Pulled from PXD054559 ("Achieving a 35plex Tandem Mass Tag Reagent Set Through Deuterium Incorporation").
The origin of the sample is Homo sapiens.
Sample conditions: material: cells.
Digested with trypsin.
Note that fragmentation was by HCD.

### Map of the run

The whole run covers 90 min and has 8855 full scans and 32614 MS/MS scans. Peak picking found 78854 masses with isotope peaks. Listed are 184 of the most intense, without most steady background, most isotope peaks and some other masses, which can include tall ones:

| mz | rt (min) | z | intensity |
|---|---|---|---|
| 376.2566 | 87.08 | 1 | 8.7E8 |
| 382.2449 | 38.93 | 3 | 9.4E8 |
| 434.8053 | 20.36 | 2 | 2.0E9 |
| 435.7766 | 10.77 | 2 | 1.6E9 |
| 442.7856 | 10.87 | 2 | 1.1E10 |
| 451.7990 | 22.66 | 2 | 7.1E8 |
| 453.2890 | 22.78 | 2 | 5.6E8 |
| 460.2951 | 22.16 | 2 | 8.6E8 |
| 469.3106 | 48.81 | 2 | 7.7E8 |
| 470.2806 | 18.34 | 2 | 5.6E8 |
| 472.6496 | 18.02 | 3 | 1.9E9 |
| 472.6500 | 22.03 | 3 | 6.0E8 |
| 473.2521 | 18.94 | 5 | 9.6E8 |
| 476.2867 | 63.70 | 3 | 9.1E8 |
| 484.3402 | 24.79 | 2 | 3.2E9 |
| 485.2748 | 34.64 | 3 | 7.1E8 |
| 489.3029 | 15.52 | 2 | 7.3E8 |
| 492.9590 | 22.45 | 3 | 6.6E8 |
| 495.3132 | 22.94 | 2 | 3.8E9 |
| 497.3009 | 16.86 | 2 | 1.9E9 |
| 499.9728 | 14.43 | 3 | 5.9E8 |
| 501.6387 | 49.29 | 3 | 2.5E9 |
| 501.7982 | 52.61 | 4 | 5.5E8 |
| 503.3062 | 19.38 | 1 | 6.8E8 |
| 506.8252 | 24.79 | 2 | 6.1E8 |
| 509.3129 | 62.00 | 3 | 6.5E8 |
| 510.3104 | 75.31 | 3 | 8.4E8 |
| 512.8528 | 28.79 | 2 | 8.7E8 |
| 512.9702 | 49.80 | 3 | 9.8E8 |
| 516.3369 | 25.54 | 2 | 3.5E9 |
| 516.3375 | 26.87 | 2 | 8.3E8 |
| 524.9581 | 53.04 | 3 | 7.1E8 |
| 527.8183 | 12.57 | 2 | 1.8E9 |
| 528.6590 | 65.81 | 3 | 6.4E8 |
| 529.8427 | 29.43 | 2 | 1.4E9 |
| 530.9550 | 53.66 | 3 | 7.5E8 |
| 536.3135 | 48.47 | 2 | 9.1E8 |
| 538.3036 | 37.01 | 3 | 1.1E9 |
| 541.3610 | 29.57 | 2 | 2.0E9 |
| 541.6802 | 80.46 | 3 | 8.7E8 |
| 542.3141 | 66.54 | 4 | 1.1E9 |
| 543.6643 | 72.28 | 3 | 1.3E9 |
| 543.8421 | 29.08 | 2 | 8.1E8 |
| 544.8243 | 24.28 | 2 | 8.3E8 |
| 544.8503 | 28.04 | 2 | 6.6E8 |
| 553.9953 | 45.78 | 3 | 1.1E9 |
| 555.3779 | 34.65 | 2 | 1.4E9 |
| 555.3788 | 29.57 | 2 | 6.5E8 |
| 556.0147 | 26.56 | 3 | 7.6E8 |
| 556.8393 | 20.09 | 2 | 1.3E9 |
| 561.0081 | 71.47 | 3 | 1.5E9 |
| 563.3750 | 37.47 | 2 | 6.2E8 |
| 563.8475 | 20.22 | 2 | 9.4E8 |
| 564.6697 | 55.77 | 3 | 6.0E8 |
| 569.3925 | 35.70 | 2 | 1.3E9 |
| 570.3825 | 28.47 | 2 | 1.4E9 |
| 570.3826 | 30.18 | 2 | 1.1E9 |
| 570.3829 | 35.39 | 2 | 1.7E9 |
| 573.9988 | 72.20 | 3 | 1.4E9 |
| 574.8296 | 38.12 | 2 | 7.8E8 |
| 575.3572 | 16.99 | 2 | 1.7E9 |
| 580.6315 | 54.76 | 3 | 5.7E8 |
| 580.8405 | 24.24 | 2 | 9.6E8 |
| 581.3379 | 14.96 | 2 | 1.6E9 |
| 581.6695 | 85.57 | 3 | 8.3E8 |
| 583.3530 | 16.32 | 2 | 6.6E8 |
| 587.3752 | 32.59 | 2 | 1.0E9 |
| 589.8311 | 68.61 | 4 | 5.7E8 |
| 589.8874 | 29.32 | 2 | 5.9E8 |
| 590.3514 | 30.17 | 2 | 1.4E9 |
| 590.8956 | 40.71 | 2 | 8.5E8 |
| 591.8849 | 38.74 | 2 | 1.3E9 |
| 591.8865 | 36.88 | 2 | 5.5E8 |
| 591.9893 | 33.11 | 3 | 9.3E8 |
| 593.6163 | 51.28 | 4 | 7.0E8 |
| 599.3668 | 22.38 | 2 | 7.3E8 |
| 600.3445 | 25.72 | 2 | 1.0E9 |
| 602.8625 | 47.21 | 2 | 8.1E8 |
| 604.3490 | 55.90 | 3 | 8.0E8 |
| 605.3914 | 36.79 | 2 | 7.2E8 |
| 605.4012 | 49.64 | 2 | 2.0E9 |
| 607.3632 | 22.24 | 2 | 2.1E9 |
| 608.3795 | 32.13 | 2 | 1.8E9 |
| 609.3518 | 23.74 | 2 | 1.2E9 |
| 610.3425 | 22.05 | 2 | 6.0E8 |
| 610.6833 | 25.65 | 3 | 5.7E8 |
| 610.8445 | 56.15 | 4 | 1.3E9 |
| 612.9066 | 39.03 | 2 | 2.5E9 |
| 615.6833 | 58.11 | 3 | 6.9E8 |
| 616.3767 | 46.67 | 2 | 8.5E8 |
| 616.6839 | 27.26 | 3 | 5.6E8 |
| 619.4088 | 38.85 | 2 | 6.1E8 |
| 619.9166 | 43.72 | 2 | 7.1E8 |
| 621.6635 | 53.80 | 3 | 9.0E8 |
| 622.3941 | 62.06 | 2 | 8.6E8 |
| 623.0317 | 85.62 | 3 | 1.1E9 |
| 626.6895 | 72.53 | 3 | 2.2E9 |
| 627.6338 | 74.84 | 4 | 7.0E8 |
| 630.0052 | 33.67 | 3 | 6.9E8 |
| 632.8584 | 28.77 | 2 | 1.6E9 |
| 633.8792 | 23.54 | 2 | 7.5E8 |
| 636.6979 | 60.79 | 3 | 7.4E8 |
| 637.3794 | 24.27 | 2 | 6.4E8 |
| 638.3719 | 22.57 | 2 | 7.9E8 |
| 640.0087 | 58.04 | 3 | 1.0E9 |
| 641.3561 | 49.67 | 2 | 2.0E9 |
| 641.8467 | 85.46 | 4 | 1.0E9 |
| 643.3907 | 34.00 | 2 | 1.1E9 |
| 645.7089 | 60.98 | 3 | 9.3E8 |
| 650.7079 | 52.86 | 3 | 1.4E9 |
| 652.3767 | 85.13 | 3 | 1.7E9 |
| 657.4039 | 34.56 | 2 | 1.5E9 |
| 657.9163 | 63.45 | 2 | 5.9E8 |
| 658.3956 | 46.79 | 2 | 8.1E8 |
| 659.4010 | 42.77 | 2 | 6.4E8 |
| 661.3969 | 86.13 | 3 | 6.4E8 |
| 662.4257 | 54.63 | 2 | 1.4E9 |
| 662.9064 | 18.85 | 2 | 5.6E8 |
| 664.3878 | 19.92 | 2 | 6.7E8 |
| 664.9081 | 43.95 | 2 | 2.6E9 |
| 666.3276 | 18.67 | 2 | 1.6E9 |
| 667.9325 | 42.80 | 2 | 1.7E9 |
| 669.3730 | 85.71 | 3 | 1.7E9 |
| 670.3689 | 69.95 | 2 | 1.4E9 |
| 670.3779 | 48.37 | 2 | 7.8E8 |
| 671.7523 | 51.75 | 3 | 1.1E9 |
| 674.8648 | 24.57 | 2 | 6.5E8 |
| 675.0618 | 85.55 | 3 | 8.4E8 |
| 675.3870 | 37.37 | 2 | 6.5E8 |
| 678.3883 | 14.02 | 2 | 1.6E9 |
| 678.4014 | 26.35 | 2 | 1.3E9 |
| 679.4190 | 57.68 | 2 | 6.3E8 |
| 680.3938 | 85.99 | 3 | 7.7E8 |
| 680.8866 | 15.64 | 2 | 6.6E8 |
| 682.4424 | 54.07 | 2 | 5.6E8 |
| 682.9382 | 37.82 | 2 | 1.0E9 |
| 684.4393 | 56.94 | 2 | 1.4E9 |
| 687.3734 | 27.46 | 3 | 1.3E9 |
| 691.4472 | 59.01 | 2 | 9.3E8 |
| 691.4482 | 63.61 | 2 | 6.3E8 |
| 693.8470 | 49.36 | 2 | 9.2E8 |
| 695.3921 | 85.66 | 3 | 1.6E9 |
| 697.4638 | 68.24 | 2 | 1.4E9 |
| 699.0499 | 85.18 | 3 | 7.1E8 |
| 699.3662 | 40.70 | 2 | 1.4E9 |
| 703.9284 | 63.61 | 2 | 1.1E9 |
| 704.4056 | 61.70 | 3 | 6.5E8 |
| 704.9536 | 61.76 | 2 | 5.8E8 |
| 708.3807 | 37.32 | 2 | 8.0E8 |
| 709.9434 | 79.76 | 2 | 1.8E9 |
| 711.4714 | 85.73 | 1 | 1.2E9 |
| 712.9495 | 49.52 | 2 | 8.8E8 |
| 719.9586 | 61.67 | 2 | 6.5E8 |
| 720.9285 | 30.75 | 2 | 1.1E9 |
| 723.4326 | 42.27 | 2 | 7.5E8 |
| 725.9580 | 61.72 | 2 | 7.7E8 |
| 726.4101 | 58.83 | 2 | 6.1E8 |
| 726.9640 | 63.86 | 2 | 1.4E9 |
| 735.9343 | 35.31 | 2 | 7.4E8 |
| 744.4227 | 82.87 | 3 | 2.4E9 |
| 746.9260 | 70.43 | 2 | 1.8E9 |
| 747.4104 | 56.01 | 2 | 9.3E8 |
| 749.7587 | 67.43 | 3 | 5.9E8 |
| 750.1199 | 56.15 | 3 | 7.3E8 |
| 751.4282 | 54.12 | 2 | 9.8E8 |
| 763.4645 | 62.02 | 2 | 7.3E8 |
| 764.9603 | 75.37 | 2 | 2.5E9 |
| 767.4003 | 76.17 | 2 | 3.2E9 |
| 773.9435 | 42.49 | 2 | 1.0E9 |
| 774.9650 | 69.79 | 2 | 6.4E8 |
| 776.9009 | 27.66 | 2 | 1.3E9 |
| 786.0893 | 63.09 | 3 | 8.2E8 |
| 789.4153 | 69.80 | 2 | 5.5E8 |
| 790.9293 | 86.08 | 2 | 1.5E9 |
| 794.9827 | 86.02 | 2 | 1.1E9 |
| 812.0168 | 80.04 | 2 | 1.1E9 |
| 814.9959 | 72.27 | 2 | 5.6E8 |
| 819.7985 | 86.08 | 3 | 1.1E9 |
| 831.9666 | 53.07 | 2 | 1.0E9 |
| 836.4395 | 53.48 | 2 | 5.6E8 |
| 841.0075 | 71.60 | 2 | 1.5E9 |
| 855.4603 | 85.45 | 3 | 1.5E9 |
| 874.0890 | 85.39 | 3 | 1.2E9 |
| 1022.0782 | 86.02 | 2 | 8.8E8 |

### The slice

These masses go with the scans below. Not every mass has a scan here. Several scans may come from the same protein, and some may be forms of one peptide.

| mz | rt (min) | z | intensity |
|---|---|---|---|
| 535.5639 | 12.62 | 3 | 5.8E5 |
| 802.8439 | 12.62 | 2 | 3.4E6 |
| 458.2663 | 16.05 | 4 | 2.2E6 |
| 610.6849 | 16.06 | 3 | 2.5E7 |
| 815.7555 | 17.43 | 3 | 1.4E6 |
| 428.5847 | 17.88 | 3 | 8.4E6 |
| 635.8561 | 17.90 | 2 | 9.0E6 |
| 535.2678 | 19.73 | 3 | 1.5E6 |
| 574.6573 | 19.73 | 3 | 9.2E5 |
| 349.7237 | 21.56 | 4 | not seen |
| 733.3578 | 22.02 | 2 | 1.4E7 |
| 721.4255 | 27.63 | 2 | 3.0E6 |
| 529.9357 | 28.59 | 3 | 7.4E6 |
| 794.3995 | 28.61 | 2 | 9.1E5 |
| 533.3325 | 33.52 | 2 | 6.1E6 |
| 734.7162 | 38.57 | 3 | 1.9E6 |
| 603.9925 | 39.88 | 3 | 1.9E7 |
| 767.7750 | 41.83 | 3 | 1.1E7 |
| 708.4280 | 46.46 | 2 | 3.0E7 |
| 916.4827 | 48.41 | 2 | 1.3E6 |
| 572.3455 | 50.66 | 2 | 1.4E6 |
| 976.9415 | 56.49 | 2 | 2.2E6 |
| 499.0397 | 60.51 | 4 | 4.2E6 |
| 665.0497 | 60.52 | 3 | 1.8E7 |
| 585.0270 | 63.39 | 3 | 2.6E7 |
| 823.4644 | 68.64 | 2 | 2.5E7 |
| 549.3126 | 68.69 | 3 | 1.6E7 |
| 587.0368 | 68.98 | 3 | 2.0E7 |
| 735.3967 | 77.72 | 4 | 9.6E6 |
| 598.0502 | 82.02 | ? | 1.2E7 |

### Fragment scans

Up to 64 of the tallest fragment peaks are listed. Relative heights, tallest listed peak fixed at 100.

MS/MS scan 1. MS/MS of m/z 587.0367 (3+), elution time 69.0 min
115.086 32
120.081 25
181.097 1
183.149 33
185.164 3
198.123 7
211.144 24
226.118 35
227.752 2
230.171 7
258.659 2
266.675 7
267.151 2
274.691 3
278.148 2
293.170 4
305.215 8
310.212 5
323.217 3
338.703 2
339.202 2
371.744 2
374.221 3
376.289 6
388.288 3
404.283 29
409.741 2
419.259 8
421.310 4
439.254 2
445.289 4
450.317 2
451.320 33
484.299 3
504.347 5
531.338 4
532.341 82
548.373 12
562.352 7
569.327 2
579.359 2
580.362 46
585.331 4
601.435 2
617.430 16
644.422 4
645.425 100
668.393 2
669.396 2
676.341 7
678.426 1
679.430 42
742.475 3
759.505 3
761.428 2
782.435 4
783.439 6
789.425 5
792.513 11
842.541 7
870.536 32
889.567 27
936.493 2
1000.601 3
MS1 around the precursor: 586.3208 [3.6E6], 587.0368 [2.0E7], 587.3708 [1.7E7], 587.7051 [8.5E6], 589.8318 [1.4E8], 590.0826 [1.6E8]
Peak identities: 451.320 -> y1, 580.362 -> y2, 679.430 -> y3, 792.513 -> y4, 889.567 -> y5, 445.289 -> y5++, 404.283 -> b1, 532.341 -> b2, 645.425 -> b3, 742.475 -> b4, 870.536 -> b5, 562.352 -> y2-H2O, 1000.601 -> y6-NH3, 376.289 -> a1, 504.347 -> a2, 617.430 -> a3, 842.541 -> a5, 183.149 -> int(LP-CO), 198.123 -> int(PQ-CO), 211.144 -> int(LP), 226.118 -> int(PQ), 310.212 -> int(PLV), 339.202 -> int(QLP), 439.254 -> int(PLVE), 305.215 -> whole tag
Rank 1: [TMTpro]-VQLPQPLVEK[TMTpro]
Estimated confidence: confident
From: Serine/threonine-protein kinase WNK2 (WNK2, Q9Y3S1)

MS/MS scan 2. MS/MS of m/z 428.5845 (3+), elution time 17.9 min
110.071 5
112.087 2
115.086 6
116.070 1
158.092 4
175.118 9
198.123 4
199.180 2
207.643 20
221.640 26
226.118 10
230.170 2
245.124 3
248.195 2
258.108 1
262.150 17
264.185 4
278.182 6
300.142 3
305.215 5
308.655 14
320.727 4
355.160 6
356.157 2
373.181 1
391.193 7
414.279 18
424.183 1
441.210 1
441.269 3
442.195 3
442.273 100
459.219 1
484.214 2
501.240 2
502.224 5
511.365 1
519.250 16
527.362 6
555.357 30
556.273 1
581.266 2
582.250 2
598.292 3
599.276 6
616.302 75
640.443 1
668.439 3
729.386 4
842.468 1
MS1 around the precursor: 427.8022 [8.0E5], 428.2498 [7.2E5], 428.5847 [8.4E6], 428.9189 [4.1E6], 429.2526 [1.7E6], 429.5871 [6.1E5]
Peak identities: 175.118 -> y1, 262.150 -> y2, 391.193 -> y3, 519.250 -> y4, 616.302 -> y5, 308.655 -> y5++, 729.386 -> y6, 842.468 -> y7, 442.273 -> b1, 221.640 -> b1++, 555.357 -> b2, 278.182 -> b2++, 668.439 -> b3, 158.092 -> y1-NH3, 245.124 -> y2-NH3, 373.181 -> y3-H2O, 501.240 -> y4-H2O, 502.224 -> y4-NH3, 598.292 -> y5-H2O, 599.276 -> y5-NH3, 300.142 -> y5-NH3++, 414.279 -> a1, 527.362 -> a2, 640.443 -> a3, 198.123 -> int(PQ-CO), 226.118 -> int(PQ), 258.108 -> int(QE), 355.160 -> int(PQE), 442.195 -> int(PQES), 110.071 -> immonium H, 112.087 -> immonium R-NH3, 305.215 -> whole tag
Rank 1: [TMTpro]-HLIPQESR
Estimated confidence: confident
From: BCL-6 corepressor (BCOR, Q6W2J9)

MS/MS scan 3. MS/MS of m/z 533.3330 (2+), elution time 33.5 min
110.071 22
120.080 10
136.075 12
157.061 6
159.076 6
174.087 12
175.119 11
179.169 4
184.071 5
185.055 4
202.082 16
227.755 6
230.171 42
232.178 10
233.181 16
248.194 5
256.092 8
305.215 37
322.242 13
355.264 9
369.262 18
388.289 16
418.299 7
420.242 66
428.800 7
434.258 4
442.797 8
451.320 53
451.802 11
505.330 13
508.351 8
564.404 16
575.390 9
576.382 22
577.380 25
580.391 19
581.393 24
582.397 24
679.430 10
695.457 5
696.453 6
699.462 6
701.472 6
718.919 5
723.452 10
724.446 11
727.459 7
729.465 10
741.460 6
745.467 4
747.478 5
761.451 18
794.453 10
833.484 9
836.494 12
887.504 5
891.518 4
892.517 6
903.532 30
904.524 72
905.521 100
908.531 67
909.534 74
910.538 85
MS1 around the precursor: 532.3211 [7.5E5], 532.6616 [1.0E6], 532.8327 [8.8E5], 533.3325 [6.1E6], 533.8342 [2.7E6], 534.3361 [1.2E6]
Peak identities: no assignments
Rank 1: unidentified

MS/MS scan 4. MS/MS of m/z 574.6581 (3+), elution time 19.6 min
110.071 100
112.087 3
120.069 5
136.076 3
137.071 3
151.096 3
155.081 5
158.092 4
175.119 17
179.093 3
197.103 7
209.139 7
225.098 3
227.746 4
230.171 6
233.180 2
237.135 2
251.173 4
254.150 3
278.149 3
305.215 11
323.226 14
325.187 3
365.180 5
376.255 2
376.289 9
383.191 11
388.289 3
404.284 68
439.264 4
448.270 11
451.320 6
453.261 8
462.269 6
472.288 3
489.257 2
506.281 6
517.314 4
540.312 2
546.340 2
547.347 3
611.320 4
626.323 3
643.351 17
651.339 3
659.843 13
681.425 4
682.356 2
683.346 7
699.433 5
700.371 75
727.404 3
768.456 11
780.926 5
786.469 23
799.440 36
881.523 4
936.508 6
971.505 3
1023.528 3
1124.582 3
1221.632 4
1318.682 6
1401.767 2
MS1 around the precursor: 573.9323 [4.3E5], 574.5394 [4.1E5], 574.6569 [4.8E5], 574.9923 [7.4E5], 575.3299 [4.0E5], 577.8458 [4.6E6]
Peak identities: 175.119 -> y1, 643.351 -> y6, 700.371 -> y7, 799.440 -> y8, 936.508 -> y9, 1023.528 -> y10, 1124.582 -> y11, 1221.632 -> y12, 611.320 -> y12++, 1318.682 -> y13, 659.843 -> y13++, 404.284 -> b1, 699.433 -> b4, 786.469 -> b5, 462.269 -> b6++, 540.312 -> b8++, 158.092 -> y1-NH3, 626.323 -> y6-NH3, 682.356 -> y7-H2O, 683.346 -> y7-NH3, 651.339 -> y13-NH3++, 681.425 -> b4-H2O, 768.456 -> b5-H2O, 453.261 -> b6-H2O++, 376.289 -> a1, 155.081 -> int(GP), 197.103 -> int(SH-CO), 209.139 -> int(HV-CO), 225.098 -> int(SH), 237.135 -> int(HV), 254.150 -> int(VGP), 325.187 -> int(PVQ), 383.191 -> int(PPTS), 110.071 -> immonium H, 112.087 -> immonium R-NH3, 305.215 -> whole tag
Rank 1: [TMTpro]-VPPTSHVGPVQSGR
Estimated confidence: confident
From: Zinc finger CCHC domain-containing protein 14 (ZCCHC14, Q8WYQ9)

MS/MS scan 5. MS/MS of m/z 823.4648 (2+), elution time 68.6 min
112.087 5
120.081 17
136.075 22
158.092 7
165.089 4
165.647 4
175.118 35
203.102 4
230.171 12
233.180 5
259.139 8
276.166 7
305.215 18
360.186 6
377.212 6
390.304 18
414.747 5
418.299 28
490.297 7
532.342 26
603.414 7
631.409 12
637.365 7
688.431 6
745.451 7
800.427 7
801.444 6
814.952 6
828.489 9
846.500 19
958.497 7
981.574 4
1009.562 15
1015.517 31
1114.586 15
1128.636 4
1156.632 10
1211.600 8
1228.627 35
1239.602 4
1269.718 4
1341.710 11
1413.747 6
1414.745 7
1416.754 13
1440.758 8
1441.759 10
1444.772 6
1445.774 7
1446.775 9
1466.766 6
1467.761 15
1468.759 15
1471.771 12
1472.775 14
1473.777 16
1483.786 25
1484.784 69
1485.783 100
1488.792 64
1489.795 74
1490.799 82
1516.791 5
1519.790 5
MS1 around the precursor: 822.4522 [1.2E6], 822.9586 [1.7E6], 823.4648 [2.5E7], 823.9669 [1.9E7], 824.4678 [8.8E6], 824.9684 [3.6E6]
Peak identities: 175.118 -> y1, 276.166 -> y2, 377.212 -> y3, 490.297 -> y4, 637.365 -> y5, 800.427 -> y6, 958.497 -> y8, 1015.517 -> y9, 1114.586 -> y10, 1228.627 -> y11, 418.299 -> b1, 532.342 -> b2, 631.409 -> b3, 688.431 -> b4, 745.451 -> b5, 846.500 -> b6, 1009.562 -> b7, 1156.632 -> b8, 1269.718 -> b9, 158.092 -> y1-NH3, 259.139 -> y2-NH3, 360.186 -> y3-NH3, 1211.600 -> y11-NH3, 828.489 -> b6-H2O, 390.304 -> a1, 603.414 -> a3, 1128.636 -> a8, 814.952 -> precursor-NH3++, 112.087 -> immonium R-NH3, 120.081 -> immonium F, 136.075 -> immonium Y, 305.215 -> whole tag
Rank 1: [TMTpro]-LNVGGTYFLTTR
Estimated confidence: confident
From: BTB/POZ domain-containing protein KCTD5 (KCTD5, Q9NXV2)

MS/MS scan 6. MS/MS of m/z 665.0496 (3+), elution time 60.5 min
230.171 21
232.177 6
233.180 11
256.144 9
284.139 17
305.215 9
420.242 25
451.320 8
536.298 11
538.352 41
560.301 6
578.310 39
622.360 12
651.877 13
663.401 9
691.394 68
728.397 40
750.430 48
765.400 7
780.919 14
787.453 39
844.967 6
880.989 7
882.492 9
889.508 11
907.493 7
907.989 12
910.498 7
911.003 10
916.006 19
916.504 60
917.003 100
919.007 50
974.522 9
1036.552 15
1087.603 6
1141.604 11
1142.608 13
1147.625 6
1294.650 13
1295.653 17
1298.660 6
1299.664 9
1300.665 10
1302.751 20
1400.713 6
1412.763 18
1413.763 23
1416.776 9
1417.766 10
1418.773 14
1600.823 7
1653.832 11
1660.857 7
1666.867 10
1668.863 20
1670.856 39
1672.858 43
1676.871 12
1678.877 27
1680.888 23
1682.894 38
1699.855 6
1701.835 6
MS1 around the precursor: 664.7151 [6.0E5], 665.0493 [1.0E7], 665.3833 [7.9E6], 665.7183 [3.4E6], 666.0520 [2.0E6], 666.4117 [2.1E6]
Peak identities: 451.320 -> y1, 538.352 -> y2, 750.430 -> y4, 1302.751 -> y8, 651.877 -> y8++, 787.453 -> y11++, 420.242 -> b1, 578.310 -> b3, 691.394 -> b4, 974.522 -> b6, 1087.603 -> b7, 622.360 -> b8++, 728.397 -> b10++, 889.508 -> y5-NH3, 560.301 -> b3-H2O, 663.401 -> a4, 765.400 -> int(PWLRPD), 305.215 -> whole tag
Rank 1: [TMTpro]-N[Deamidated]GTLPWLRPDSK[TMTpro]
Estimated confidence: confident
From: S-adenosylmethionine synthase isoform type-2 (MAT2A, P31153)

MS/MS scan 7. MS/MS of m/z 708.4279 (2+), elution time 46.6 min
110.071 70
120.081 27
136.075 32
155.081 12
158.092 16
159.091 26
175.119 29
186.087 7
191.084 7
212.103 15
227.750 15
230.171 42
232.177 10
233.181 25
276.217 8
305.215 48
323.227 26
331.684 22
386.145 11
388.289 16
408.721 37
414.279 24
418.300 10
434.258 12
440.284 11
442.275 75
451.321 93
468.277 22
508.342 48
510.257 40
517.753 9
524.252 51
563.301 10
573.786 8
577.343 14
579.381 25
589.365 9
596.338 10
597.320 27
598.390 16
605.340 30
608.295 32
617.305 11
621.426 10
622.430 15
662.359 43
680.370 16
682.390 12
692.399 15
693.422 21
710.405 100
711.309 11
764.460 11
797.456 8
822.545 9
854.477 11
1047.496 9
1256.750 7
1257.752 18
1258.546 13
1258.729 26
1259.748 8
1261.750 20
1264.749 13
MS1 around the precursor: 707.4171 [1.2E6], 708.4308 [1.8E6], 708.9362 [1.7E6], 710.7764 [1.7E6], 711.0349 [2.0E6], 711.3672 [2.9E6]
Peak identities: no assignments
Rank 1: no confident match

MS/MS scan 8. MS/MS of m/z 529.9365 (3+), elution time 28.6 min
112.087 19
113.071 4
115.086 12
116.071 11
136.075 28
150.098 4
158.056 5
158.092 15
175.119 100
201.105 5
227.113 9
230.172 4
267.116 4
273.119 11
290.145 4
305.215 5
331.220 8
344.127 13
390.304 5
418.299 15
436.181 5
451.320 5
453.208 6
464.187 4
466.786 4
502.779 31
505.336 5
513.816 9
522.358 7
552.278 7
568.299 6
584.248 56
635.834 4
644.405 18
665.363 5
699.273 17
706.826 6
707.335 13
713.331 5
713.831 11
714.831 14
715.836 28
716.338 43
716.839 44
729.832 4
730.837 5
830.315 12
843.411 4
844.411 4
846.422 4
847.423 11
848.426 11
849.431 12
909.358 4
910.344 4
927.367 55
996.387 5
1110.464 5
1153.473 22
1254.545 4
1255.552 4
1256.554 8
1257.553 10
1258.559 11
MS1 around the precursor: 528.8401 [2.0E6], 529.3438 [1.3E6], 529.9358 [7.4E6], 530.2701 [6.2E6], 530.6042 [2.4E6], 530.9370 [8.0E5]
Peak identities: 175.119 -> y1, 290.145 -> y2, 453.208 -> y3, 584.248 -> y4, 699.273 -> y5, 830.315 -> y6, 927.367 -> y7, 464.187 -> y7++, 418.299 -> b1, 331.220 -> b3++, 502.779 -> b6++, 568.299 -> b7++, 158.092 -> y1-NH3, 273.119 -> y2-NH3, 436.181 -> y3-NH3, 909.358 -> y7-H2O, 910.344 -> y7-NH3, 1153.473 -> y9-NH3, 644.405 -> b3-NH3, 390.304 -> a1, 344.127 -> int(PMD), 112.087 -> immonium R-NH3, 136.075 -> immonium Y, 305.215 -> whole tag
Rank 1: [TMTpro]-ISRPMDMYDR
Estimated confidence: confident
From: YLP motif-containing protein 1 (YLPM1, P49750)

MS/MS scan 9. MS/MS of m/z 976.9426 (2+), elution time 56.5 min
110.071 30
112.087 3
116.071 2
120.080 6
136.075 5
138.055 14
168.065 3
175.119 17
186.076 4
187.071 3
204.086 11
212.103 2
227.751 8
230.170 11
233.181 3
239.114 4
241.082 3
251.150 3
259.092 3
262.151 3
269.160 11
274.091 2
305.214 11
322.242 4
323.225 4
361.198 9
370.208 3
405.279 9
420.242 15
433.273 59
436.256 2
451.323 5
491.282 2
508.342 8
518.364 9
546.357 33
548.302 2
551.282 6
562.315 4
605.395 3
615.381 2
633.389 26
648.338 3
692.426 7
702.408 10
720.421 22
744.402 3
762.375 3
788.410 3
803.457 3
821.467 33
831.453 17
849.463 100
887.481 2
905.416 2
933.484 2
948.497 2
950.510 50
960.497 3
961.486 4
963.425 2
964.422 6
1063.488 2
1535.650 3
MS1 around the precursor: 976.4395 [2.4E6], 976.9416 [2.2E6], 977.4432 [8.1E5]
Peak identities: no assignments
Rank 1: no confident match

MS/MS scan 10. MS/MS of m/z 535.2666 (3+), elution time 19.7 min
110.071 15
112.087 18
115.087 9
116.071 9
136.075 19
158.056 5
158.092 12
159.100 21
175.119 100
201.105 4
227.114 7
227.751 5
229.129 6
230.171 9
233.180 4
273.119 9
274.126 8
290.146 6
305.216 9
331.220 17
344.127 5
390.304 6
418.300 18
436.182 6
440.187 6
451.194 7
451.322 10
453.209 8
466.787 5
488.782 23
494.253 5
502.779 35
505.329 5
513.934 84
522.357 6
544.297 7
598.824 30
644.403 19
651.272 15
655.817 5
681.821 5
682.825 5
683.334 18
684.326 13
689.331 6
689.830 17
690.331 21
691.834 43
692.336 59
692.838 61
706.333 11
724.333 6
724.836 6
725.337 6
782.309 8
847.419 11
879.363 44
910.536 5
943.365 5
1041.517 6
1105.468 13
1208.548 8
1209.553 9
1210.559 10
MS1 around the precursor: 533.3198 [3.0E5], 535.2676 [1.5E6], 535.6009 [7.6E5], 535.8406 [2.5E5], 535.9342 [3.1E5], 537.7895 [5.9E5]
Relative to scan 8, the neutral mass is about 15.99 Da heavier. Recurring here: scan 8's b1, b3++, b6++, y1, y2 and y3. Moved by the same mass: that scan's y7 to 943.365.
Peak identities: 175.119 -> y1, 290.146 -> y2, 453.209 -> y3, 943.365 -> y7, 418.300 -> b1, 505.329 -> b2, 331.220 -> b3++, 502.779 -> b6++, 158.092 -> y1-NH3, 273.119 -> y2-NH3, 436.182 -> y3-NH3, 651.272 -> y5-CH4SO, 782.309 -> y6-CH4SO, 879.363 -> y7-CH4SO, 644.403 -> b3-NH3, 706.333 -> b9-H2O++, 390.304 -> a1, 513.934 -> precursor-CH4SO+++, 344.127 -> int(PMD), 112.087 -> immonium R-NH3, 136.075 -> immonium Y, 305.216 -> whole tag
Rank 1: [TMTpro]-ISRPMDM[Oxidation]YDR
Estimated confidence: fairly confident
From: YLP motif-containing protein 1 (YLPM1, P49750)

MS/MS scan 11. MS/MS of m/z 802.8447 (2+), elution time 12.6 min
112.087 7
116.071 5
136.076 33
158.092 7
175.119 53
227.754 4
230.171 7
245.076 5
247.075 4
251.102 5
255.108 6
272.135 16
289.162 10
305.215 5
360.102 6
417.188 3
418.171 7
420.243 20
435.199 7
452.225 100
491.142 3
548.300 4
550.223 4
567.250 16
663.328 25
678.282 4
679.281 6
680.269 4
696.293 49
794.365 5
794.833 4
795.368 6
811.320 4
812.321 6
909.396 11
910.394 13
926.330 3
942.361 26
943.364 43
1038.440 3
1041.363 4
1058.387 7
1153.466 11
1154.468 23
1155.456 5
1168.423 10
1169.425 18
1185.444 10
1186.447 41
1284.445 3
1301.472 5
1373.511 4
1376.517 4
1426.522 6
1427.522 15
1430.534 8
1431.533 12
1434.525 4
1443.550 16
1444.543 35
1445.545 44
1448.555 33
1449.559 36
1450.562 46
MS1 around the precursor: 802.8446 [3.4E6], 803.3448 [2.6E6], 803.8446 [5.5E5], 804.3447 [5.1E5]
Peak identities: 175.119 -> y1, 289.162 -> y2, 452.225 -> y3, 567.250 -> y4, 696.293 -> y5, 811.320 -> y6, 942.361 -> y7, 1185.444 -> y9, 420.243 -> b1, 548.300 -> b2, 663.328 -> b3, 794.365 -> b4, 909.396 -> b5, 1038.440 -> b6, 1153.466 -> b7, 158.092 -> y1-NH3, 272.135 -> y2-NH3, 435.199 -> y3-NH3, 550.223 -> y4-NH3, 678.282 -> y5-H2O, 1168.423 -> y9-NH3, 245.076 -> int(DE), 247.075 -> int(DM), 360.102 -> int(DED), 491.142 -> int(DMDE), 112.087 -> immonium R-NH3, 136.076 -> immonium Y, 305.215 -> whole tag, 910.394 -> b5 M+1
Rank 1: [TMTpro]-DQDMDEDYNR
Estimated confidence: confident
From: YLP motif-containing protein 1 (YLPM1, P49750)

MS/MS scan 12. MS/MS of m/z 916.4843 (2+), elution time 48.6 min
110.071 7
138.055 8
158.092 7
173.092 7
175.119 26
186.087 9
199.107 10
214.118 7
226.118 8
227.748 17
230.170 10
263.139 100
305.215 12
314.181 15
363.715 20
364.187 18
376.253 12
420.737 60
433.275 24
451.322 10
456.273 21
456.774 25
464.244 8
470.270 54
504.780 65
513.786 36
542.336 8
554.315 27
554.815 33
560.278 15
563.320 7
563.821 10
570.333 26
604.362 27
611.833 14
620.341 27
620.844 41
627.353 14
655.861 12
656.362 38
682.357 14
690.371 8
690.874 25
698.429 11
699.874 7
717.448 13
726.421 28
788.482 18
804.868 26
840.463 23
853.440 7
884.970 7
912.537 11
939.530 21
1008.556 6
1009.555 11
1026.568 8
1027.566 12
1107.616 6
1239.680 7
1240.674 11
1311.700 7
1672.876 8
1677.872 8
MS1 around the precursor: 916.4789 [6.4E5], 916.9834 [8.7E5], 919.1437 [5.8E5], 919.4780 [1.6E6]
Peak identities: 263.139 -> y2, 364.187 -> y3, 433.275 -> b1, 570.333 -> b2, 627.353 -> b3, 726.421 -> b4, 840.463 -> b5, 939.530 -> b6, 1026.568 -> b7, 513.786 -> b7++, 563.320 -> b8++, 1239.680 -> b9, 620.341 -> b9++, 655.861 -> b10++, 1008.556 -> b7-H2O, 504.780 -> b7-H2O++, 1107.616 -> b8-H2O, 554.315 -> b8-H2O++, 611.833 -> b9-NH3++, 690.371 -> b11-H2O++, 542.336 -> a2, 698.429 -> a4, 158.092 -> int(NA-CO), 173.092 -> int(AT), 186.087 -> int(NA), 199.107 -> int(TP), 214.118 -> int(VN), 110.071 -> immonium H, 305.215 -> whole tag, 554.815 -> b8-H2O++ M+1, 563.821 -> b8++ M+1, 620.844 -> b9++ M+1
Rank 1: [TMTpro]-QHGVNVSVNASATPF
Estimated confidence: confident
From: Ubiquitin-associated protein 2-like (UBAP2L, Q14157)

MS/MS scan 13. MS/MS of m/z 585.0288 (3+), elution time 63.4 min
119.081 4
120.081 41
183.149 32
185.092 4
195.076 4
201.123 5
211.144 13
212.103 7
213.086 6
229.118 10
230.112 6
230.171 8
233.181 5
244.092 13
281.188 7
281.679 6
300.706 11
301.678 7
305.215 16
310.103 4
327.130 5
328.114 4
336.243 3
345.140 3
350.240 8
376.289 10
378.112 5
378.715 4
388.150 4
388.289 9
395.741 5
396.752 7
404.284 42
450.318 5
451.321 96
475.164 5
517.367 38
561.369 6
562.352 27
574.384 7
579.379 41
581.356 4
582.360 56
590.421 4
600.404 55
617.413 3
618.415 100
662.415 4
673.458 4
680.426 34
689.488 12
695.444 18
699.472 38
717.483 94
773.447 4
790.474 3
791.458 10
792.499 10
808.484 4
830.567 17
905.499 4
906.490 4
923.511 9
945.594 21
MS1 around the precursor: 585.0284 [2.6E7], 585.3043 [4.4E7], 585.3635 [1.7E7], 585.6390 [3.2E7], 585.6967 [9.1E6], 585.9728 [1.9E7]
Peak identities: 451.321 -> y1, 579.379 -> y2, 680.426 -> y3, 808.484 -> y4, 923.511 -> y5, 404.284 -> b1, 517.367 -> b2, 618.415 -> b3, 717.483 -> b4, 830.567 -> b5, 945.594 -> b6, 561.369 -> y2-H2O, 562.352 -> y2-NH3, 281.679 -> y2-NH3++, 662.415 -> y3-H2O, 790.474 -> y4-H2O, 791.458 -> y4-NH3, 395.741 -> y4-H2O++, 905.499 -> y5-H2O, 906.490 -> y5-NH3, 600.404 -> b3-H2O, 699.472 -> b4-H2O, 376.289 -> a1, 590.421 -> a3, 689.488 -> a4, 201.123 -> int(TV), 212.103 -> int(QT-H2O), 229.118 -> int(IN[Deamidated]), 230.112 -> int(QT), 244.092 -> int(N[Deamidated]Q), 327.130 -> int(N[Deamidated]QT-H2O), 345.140 -> int(N[Deamidated]QT), 305.215 -> whole tag
Rank 1: [TMTpro]-VLTVIN[Deamidated]QTQK[TMTpro]
Estimated confidence: confident
From: Large ribosomal subunit protein uL29 (RPL35, P42766)

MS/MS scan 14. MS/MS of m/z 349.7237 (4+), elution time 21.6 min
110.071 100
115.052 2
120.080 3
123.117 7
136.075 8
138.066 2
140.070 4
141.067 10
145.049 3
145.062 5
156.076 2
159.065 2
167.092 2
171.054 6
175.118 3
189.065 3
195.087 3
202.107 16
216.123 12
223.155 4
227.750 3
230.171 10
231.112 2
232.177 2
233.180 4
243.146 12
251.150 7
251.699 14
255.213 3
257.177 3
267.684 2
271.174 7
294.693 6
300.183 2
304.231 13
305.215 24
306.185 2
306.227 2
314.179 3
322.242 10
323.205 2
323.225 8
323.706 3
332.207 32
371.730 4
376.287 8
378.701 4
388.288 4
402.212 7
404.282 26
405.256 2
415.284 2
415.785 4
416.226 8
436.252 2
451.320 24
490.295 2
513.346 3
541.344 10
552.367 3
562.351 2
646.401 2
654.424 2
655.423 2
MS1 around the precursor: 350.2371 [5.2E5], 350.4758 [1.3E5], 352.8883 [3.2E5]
Peak identities: 451.320 -> y1, 294.693 -> y2++, 323.205 -> y3++, 371.730 -> y4++, 404.282 -> b1, 541.344 -> b2, 271.174 -> b2++, 654.424 -> b3, 376.287 -> a1, 513.346 -> a2, 110.071 -> immonium H, 305.215 -> whole tag
Rank 1: [TMTpro]-VHLPGHK[TMTpro]
Estimated confidence: confident
From: YLP motif-containing protein 1 (YLPM1, P49750)

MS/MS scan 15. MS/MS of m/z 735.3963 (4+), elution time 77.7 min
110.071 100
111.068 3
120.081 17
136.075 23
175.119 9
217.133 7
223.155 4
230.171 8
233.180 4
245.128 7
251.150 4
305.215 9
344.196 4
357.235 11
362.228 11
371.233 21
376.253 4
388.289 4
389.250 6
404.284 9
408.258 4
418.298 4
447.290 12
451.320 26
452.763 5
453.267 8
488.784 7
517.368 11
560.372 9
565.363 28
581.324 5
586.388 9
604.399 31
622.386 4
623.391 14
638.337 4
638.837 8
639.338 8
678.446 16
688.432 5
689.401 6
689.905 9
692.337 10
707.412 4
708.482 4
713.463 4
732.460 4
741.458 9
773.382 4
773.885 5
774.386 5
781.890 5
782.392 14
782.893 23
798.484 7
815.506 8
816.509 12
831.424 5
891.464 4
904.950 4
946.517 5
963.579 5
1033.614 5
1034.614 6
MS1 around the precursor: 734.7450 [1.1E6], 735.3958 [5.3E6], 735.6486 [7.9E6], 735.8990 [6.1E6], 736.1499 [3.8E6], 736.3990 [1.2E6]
Peak identities: 451.320 -> y1, 565.363 -> y2, 678.446 -> y3, 815.506 -> y4, 408.258 -> y4++, 1033.614 -> y6, 404.284 -> b1, 517.368 -> b2, 604.399 -> b3, 741.458 -> b4, 371.233 -> b4++, 452.763 -> b5++, 638.337 -> b9++, 781.890 -> b12++, 798.484 -> y4-NH3, 586.388 -> b3-H2O, 362.228 -> b4-H2O++, 773.382 -> b12-NH3++, 713.463 -> a4, 217.133 -> int(PF-CO), 223.155 -> int(HI-CO), 245.128 -> int(PF), 251.150 -> int(HI), 344.196 -> int(PFV), 110.071 -> immonium H, 120.081 -> immonium F, 136.075 -> immonium Y, 305.215 -> whole tag, 773.885 -> b12-NH3++ M+1, 774.386 -> b12-NH3++ M+2, 1034.614 -> y6 M+1
Rank 1: [TMTpro]-VISHYAGQDATDPFVAFHINK[TMTpro]
Estimated confidence: confident
From: Acyl-CoA (8-3)-desaturase (FADS1, O60427)

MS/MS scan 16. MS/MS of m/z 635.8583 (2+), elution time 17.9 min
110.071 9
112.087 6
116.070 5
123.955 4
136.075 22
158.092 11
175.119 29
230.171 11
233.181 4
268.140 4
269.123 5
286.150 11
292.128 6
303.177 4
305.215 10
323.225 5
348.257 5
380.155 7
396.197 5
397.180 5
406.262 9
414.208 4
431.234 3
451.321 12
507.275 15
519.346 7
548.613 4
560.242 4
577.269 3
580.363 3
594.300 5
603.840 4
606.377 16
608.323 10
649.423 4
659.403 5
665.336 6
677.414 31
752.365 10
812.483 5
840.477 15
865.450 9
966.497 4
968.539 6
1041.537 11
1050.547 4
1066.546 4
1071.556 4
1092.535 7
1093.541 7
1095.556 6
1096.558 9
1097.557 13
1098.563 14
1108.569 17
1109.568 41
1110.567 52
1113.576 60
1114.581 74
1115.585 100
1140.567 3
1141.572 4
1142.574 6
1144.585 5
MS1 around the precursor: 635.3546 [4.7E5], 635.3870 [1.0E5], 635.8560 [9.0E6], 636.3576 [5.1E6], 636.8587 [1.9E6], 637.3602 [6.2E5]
Peak identities: 175.119 -> y1, 303.177 -> y2, 431.234 -> y3, 594.300 -> y4, 665.336 -> y5, 752.365 -> y6, 865.450 -> y7, 406.262 -> b1, 519.346 -> b2, 606.377 -> b3, 677.414 -> b4, 840.477 -> b5, 968.539 -> b6, 158.092 -> y1-NH3, 286.150 -> y2-NH3, 414.208 -> y3-NH3, 577.269 -> y4-NH3, 659.403 -> b4-H2O, 649.423 -> a4, 812.483 -> a5, 112.087 -> immonium R-NH3, 136.075 -> immonium Y, 305.215 -> whole tag
Rank 1: [TMTpro]-TLSAYQQR
Estimated confidence: confident
From: GRIP and coiled-coil domain-containing protein 2 (GCC2, Q8IWJ2)

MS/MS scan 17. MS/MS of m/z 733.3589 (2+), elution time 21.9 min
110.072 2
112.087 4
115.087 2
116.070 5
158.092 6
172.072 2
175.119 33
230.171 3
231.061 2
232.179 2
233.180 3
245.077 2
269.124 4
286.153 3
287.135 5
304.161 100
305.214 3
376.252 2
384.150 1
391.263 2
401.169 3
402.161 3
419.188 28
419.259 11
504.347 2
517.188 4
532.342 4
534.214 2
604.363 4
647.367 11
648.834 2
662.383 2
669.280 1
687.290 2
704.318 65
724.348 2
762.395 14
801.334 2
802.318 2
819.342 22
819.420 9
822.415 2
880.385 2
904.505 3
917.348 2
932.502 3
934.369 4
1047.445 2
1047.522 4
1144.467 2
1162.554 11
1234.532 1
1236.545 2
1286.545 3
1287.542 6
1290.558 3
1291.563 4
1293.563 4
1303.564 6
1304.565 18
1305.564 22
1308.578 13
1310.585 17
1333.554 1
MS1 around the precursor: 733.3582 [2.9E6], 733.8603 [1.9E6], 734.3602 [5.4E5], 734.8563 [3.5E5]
Peak identities: 175.119 -> y1, 304.161 -> y2, 419.188 -> y3, 534.214 -> y4, 704.318 -> y6, 819.342 -> y7, 934.369 -> y8, 1047.445 -> y9, 419.259 -> b1, 532.342 -> b2, 647.367 -> b3, 762.395 -> b4, 819.420 -> b5, 932.502 -> b6, 1047.522 -> b7, 1162.554 -> b8, 158.092 -> y1-NH3, 286.153 -> y2-H2O, 287.135 -> y2-NH3, 402.161 -> y3-NH3, 517.188 -> y4-NH3, 687.290 -> y6-NH3, 801.334 -> y7-H2O, 802.318 -> y7-NH3, 401.169 -> y7-H2O++, 917.348 -> y8-NH3, 391.263 -> a1, 504.347 -> a2, 904.505 -> a6, 724.348 -> precursor-H2O++, 231.061 -> int(DD), 245.077 -> int(DE), 112.087 -> immonium R-NH3, 305.214 -> whole tag
Rank 1: [TMTpro]-NLDDGIDDER
Estimated confidence: confident
From: Polyadenylate-binding protein 1 (PABPC1, P11940) (or a close relative)

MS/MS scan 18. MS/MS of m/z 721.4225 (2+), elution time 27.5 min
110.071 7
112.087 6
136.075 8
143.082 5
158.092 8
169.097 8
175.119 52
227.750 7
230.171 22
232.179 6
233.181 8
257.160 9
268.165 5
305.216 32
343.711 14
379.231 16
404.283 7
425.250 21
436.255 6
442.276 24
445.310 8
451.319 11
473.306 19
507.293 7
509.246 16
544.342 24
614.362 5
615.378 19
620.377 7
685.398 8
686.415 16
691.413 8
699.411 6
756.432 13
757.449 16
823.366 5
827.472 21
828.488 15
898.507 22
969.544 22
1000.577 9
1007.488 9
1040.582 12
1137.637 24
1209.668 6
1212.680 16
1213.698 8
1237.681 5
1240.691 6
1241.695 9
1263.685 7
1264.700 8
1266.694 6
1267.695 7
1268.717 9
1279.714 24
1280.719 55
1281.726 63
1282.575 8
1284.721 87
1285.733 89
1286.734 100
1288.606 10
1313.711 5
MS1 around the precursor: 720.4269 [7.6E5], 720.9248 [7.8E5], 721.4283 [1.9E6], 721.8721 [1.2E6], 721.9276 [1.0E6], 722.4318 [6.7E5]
Peak identities: 175.119 -> y1, 442.276 -> y4, 614.362 -> y6, 685.398 -> y7, 756.432 -> y8, 827.472 -> y9, 898.507 -> y10, 969.544 -> y11, 1040.582 -> y12, 473.306 -> b2, 544.342 -> b3, 615.378 -> b4, 686.415 -> b5, 757.449 -> b6, 828.488 -> b7, 1000.577 -> b9, 158.092 -> y1-NH3, 257.160 -> y2-NH3, 425.250 -> y4-NH3, 445.310 -> a2, 268.165 -> int(PAV), 112.087 -> immonium R-NH3, 305.216 -> whole tag
Rank 1: [TMTpro]-PAAAAAAATPAVR
Estimated confidence: confident
From: Polyadenylate-binding protein 1 (PABPC1, P11940)

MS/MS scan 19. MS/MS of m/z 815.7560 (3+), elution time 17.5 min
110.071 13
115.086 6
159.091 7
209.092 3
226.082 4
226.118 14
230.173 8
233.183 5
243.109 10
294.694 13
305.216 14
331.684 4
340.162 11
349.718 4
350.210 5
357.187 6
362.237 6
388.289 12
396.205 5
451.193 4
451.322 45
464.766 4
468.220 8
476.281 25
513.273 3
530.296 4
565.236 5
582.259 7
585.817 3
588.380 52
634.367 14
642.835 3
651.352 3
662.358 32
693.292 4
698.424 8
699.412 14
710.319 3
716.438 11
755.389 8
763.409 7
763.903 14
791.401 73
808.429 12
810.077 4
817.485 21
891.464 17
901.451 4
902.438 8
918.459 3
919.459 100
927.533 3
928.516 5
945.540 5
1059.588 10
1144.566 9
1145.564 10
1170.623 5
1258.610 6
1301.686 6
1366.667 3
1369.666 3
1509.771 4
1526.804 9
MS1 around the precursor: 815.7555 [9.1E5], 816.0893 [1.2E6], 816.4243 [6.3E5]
Peak identities: 451.322 -> y1, 588.380 -> y2, 294.694 -> y2++, 716.438 -> y3, 817.485 -> y4, 945.540 -> y5, 1059.588 -> y6, 530.296 -> y6++, 1301.686 -> y8, 651.352 -> y8++, 1526.804 -> y10, 763.903 -> y10++, 362.237 -> b1, 476.281 -> b2, 662.358 -> b3, 791.401 -> b4, 919.459 -> b5, 1144.566 -> b7, 1258.610 -> b8, 698.424 -> y3-H2O, 699.412 -> y3-NH3, 350.210 -> y3-NH3++, 927.533 -> y5-H2O, 928.516 -> y5-NH3, 464.766 -> y5-NH3++, 1170.623 -> y7-NH3, 585.817 -> y7-NH3++, 642.835 -> y8-NH3++, 1509.771 -> y10-NH3, 755.389 -> y10-NH3++, 901.451 -> b5-H2O, 902.438 -> b5-NH3, 634.367 -> a3, 763.409 -> a4, 891.464 -> a5, 810.077 -> precursor-NH3+++, 226.118 -> int(QP), 243.109 -> int(QN), 340.162 -> int(PQN), 468.220 -> int(QPQN), 582.259 -> int(PQNQN), 710.319 -> int(PQNQNQ), 110.071 -> immonium H, 159.091 -> immonium W, 305.216 -> whole tag, 1145.564 -> b7 M+1
Rank 1: [TMTpro]-GNWEQPQNQNQTQHK[TMTpro]
Estimated confidence: confident
From: Ubiquitin-associated protein 2-like (UBAP2L, Q14157)

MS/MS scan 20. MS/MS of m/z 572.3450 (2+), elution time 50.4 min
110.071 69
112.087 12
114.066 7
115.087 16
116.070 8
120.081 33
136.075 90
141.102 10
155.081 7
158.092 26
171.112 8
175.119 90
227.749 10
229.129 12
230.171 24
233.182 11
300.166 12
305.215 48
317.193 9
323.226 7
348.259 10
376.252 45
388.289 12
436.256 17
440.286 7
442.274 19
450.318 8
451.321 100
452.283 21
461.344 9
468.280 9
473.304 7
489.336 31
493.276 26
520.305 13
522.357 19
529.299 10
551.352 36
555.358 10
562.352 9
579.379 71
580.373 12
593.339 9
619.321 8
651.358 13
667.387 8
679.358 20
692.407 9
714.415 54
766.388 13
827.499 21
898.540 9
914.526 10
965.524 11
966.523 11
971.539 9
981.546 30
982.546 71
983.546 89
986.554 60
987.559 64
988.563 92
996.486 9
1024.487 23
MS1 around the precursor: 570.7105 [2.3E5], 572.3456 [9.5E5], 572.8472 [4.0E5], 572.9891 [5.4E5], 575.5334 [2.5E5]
Peak identities: 175.119 -> y1, 317.193 -> y3, 593.339 -> y5, 692.407 -> y6, 452.283 -> b1, 551.352 -> b2, 714.415 -> b3, 827.499 -> b4, 898.540 -> b5, 158.092 -> y1-NH3, 229.129 -> y2-NH3, 300.166 -> y3-NH3, 112.087 -> immonium R-NH3, 120.081 -> immonium F, 136.075 -> immonium Y, 305.215 -> whole tag
Rank 1: [TMTpro]-FVYIAAR
Estimated confidence: confident
From: Kelch-like protein 11 (KLHL11, Q9NVR0)

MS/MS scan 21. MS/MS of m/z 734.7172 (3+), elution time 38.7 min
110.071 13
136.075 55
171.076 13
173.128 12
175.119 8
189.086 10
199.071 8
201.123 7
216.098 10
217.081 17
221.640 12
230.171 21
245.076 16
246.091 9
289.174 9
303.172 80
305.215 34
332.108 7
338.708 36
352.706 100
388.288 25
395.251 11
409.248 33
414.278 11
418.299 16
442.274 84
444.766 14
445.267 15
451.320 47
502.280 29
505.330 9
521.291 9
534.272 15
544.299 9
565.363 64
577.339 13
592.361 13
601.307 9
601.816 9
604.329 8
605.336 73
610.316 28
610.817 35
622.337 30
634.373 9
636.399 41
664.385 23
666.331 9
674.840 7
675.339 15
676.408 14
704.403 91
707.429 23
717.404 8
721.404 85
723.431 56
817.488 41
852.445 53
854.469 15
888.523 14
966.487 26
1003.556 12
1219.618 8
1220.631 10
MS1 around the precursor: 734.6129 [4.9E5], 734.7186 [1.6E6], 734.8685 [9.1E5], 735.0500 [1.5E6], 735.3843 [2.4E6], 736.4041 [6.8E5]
Peak identities: 451.320 -> y1, 565.363 -> y2, 636.399 -> y3, 723.431 -> y4, 854.469 -> y5, 442.274 -> b1, 221.640 -> b1++, 605.336 -> b2, 303.172 -> b2++, 704.403 -> b3, 352.706 -> b3++, 817.488 -> b4, 409.248 -> b4++, 888.523 -> b5, 444.766 -> b5++, 1003.556 -> b6, 502.280 -> b6++, 1219.618 -> b8, 610.316 -> b8++, 674.840 -> b9++, 966.487 -> y6-NH3, 601.307 -> b8-H2O++, 414.278 -> a1, 577.339 -> a2, 676.408 -> a3, 189.086 -> int(DT-CO), 199.071 -> int(DT-H2O), 217.081 -> int(DT), 245.076 -> int(DE), 332.108 -> int(DTD), 110.071 -> immonium H, 136.075 -> immonium Y, 305.215 -> whole tag, 445.267 -> b5++ M+1, 610.817 -> b8++ M+1, 1220.631 -> b8 M+1
Rank 1: [TMTpro]-HYVIADTDEMSANK[TMTpro]
Estimated confidence: confident
From: UDP-N-acetylglucosamine transferase subunit ALG14 (ALG14, Q96F25)

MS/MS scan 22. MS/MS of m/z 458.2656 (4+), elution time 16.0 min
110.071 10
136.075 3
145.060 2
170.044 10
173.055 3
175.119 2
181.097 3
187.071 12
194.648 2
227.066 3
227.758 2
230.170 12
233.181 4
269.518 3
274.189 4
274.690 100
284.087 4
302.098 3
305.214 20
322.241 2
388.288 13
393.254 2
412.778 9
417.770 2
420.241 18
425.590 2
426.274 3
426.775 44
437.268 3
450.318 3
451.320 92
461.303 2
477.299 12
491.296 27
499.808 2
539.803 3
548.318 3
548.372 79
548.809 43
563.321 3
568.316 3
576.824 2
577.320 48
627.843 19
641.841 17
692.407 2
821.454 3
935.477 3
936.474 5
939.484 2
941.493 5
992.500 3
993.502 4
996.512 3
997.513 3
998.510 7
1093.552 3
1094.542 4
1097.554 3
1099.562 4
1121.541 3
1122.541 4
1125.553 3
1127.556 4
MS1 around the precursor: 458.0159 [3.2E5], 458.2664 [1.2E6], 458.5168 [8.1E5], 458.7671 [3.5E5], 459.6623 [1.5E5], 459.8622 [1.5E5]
Peak identities: 451.320 -> y1, 548.372 -> y2, 274.690 -> y2++, 420.241 -> b1, 426.775 -> b2++, 491.296 -> b3++, 548.809 -> b4++, 577.320 -> b5++, 641.841 -> b6++, 417.770 -> b2-H2O++, 539.803 -> b4-H2O++, 568.316 -> b5-H2O++, 145.060 -> int(DG-CO), 173.055 -> int(DG), 187.071 -> int(GE), 284.087 -> int(EDG-H2O), 302.098 -> int(EDG), 305.214 -> whole tag
Rank 1: [TMTpro]-DK[TMTpro]EDGEPK[TMTpro]
Estimated confidence: confident
From: Coiled-coil domain-containing protein 12 (CCDC12, Q8WUD4)

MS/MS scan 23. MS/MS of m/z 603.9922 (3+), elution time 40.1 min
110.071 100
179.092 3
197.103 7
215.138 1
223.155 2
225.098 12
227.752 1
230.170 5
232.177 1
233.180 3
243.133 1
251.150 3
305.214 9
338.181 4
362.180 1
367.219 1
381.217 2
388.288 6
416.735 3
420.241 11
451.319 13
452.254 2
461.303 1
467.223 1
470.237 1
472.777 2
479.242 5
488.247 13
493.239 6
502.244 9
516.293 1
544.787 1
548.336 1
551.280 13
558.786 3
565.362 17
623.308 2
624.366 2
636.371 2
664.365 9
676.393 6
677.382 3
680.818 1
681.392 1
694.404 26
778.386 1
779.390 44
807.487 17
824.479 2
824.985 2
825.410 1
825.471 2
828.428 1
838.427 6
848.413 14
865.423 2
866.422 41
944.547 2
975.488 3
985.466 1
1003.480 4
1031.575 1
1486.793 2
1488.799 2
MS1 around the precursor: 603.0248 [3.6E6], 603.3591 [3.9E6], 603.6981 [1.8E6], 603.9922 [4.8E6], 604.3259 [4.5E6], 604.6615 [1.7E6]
Peak identities: 451.319 -> y1, 565.362 -> y2, 694.404 -> y3, 807.487 -> y4, 944.547 -> y5, 472.777 -> y5++, 1031.575 -> y6, 516.293 -> y6++, 420.241 -> b1, 551.280 -> b2, 664.365 -> b3, 779.390 -> b4, 866.422 -> b5, 1003.480 -> b6, 502.244 -> b6++, 558.786 -> b7++, 623.308 -> b8++, 548.336 -> y2-NH3, 676.393 -> y3-H2O, 677.382 -> y3-NH3, 848.413 -> b5-H2O, 985.466 -> b6-H2O, 493.239 -> b6-H2O++, 636.371 -> a3, 838.427 -> a5, 975.488 -> a6, 197.103 -> int(SH-CO), 215.138 -> int(LE-CO), 223.155 -> int(HL-CO), 225.098 -> int(SH), 243.133 -> int(LE), 251.150 -> int(HL), 338.181 -> int(SHL), 467.223 -> int(SHLE), 110.071 -> immonium H, 305.214 -> whole tag
Rank 1: [TMTpro]-DMLDSHLENK[TMTpro]
Estimated confidence: confident
From: NIF3-like protein 1 (NIF3L1, Q9GZT8)

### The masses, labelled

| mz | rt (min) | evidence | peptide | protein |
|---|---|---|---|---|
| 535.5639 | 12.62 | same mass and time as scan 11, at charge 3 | [TMTpro]-DQDMDEDYNR | YLPM1 |
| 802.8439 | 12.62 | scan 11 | [TMTpro]-DQDMDEDYNR | YLPM1 |
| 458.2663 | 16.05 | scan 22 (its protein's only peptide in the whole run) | [TMTpro]-DK[TMTpro]EDGEPK[TMTpro] | CCDC12 (rests on one peptide) |
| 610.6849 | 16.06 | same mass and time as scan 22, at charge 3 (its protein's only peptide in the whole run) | [TMTpro]-DK[TMTpro]EDGEPK[TMTpro] | CCDC12 (rests on one peptide) |
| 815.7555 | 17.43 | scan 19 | [TMTpro]-GNWEQPQNQNQTQHK[TMTpro] | UBAP2L |
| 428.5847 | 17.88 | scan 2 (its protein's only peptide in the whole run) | [TMTpro]-HLIPQESR | BCOR (rests on one peptide) |
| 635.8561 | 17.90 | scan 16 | [TMTpro]-TLSAYQQR | GCC2 |
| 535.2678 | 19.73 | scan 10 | [TMTpro]-ISRPMDM[Oxidation]YDR | YLPM1 |
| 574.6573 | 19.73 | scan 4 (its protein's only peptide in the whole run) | [TMTpro]-VPPTSHVGPVQSGR | ZCCHC14 (rests on one peptide) |
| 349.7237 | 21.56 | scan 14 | [TMTpro]-VHLPGHK[TMTpro] | YLPM1 |
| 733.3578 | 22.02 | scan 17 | [TMTpro]-NLDDGIDDER | PABPC1 (or a close relative) |
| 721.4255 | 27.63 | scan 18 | [TMTpro]-PAAAAAAATPAVR | PABPC1 |
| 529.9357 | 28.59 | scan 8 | [TMTpro]-ISRPMDMYDR | YLPM1 |
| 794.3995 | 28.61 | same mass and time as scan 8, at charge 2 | [TMTpro]-ISRPMDMYDR | YLPM1 |
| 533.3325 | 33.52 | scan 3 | unknown | - |
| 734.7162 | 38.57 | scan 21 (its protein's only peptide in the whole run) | [TMTpro]-HYVIADTDEMSANK[TMTpro] | ALG14 (rests on one peptide) |
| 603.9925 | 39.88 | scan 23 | [TMTpro]-DMLDSHLENK[TMTpro] | NIF3L1 |
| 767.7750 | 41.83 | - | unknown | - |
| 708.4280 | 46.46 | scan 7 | unknown | - |
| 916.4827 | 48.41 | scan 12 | [TMTpro]-QHGVNVSVNASATPF | UBAP2L |
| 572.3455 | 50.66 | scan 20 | [TMTpro]-FVYIAAR | KLHL11 |
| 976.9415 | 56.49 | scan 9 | unknown | - |
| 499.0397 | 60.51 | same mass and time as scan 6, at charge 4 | [TMTpro]-N[Deamidated]GTLPWLRPDSK[TMTpro] | MAT2A |
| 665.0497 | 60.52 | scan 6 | [TMTpro]-N[Deamidated]GTLPWLRPDSK[TMTpro] | MAT2A |
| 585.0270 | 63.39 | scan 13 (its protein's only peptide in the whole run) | [TMTpro]-VLTVIN[Deamidated]QTQK[TMTpro] | RPL35 (rests on one peptide) |
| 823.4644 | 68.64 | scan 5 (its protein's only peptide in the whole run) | [TMTpro]-LNVGGTYFLTTR | KCTD5 (rests on one peptide) |
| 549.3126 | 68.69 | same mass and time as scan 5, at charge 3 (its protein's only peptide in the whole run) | [TMTpro]-LNVGGTYFLTTR | KCTD5 (rests on one peptide) |
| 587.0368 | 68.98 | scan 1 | [TMTpro]-VQLPQPLVEK[TMTpro] | WNK2 |
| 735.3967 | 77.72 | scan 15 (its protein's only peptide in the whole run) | [TMTpro]-VISHYAGQDATDPFVAFHINK[TMTpro] | FADS1 (rests on one peptide) |
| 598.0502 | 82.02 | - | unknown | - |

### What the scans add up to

- Scans 8, 10, 11 and 14: 3 peptides of YLP motif-containing protein 1 (YLPM1, P49750). These scans cover residues 311-317, 1271-1280 and 1293-1302 of its 2146 residues.
- Scans 12 and 19: 2 peptides of Ubiquitin-associated protein 2-like (UBAP2L, Q14157). These scans cover residues 12-26 and 940-954 of its 1087 residues.
- Scans 17 and 18: 2 peptides of Polyadenylate-binding protein 1 (PABPC1, P11940). These scans cover residues 300-309 and 494-506 of its 636 residues. 1 of the peptides could also come from a close relative.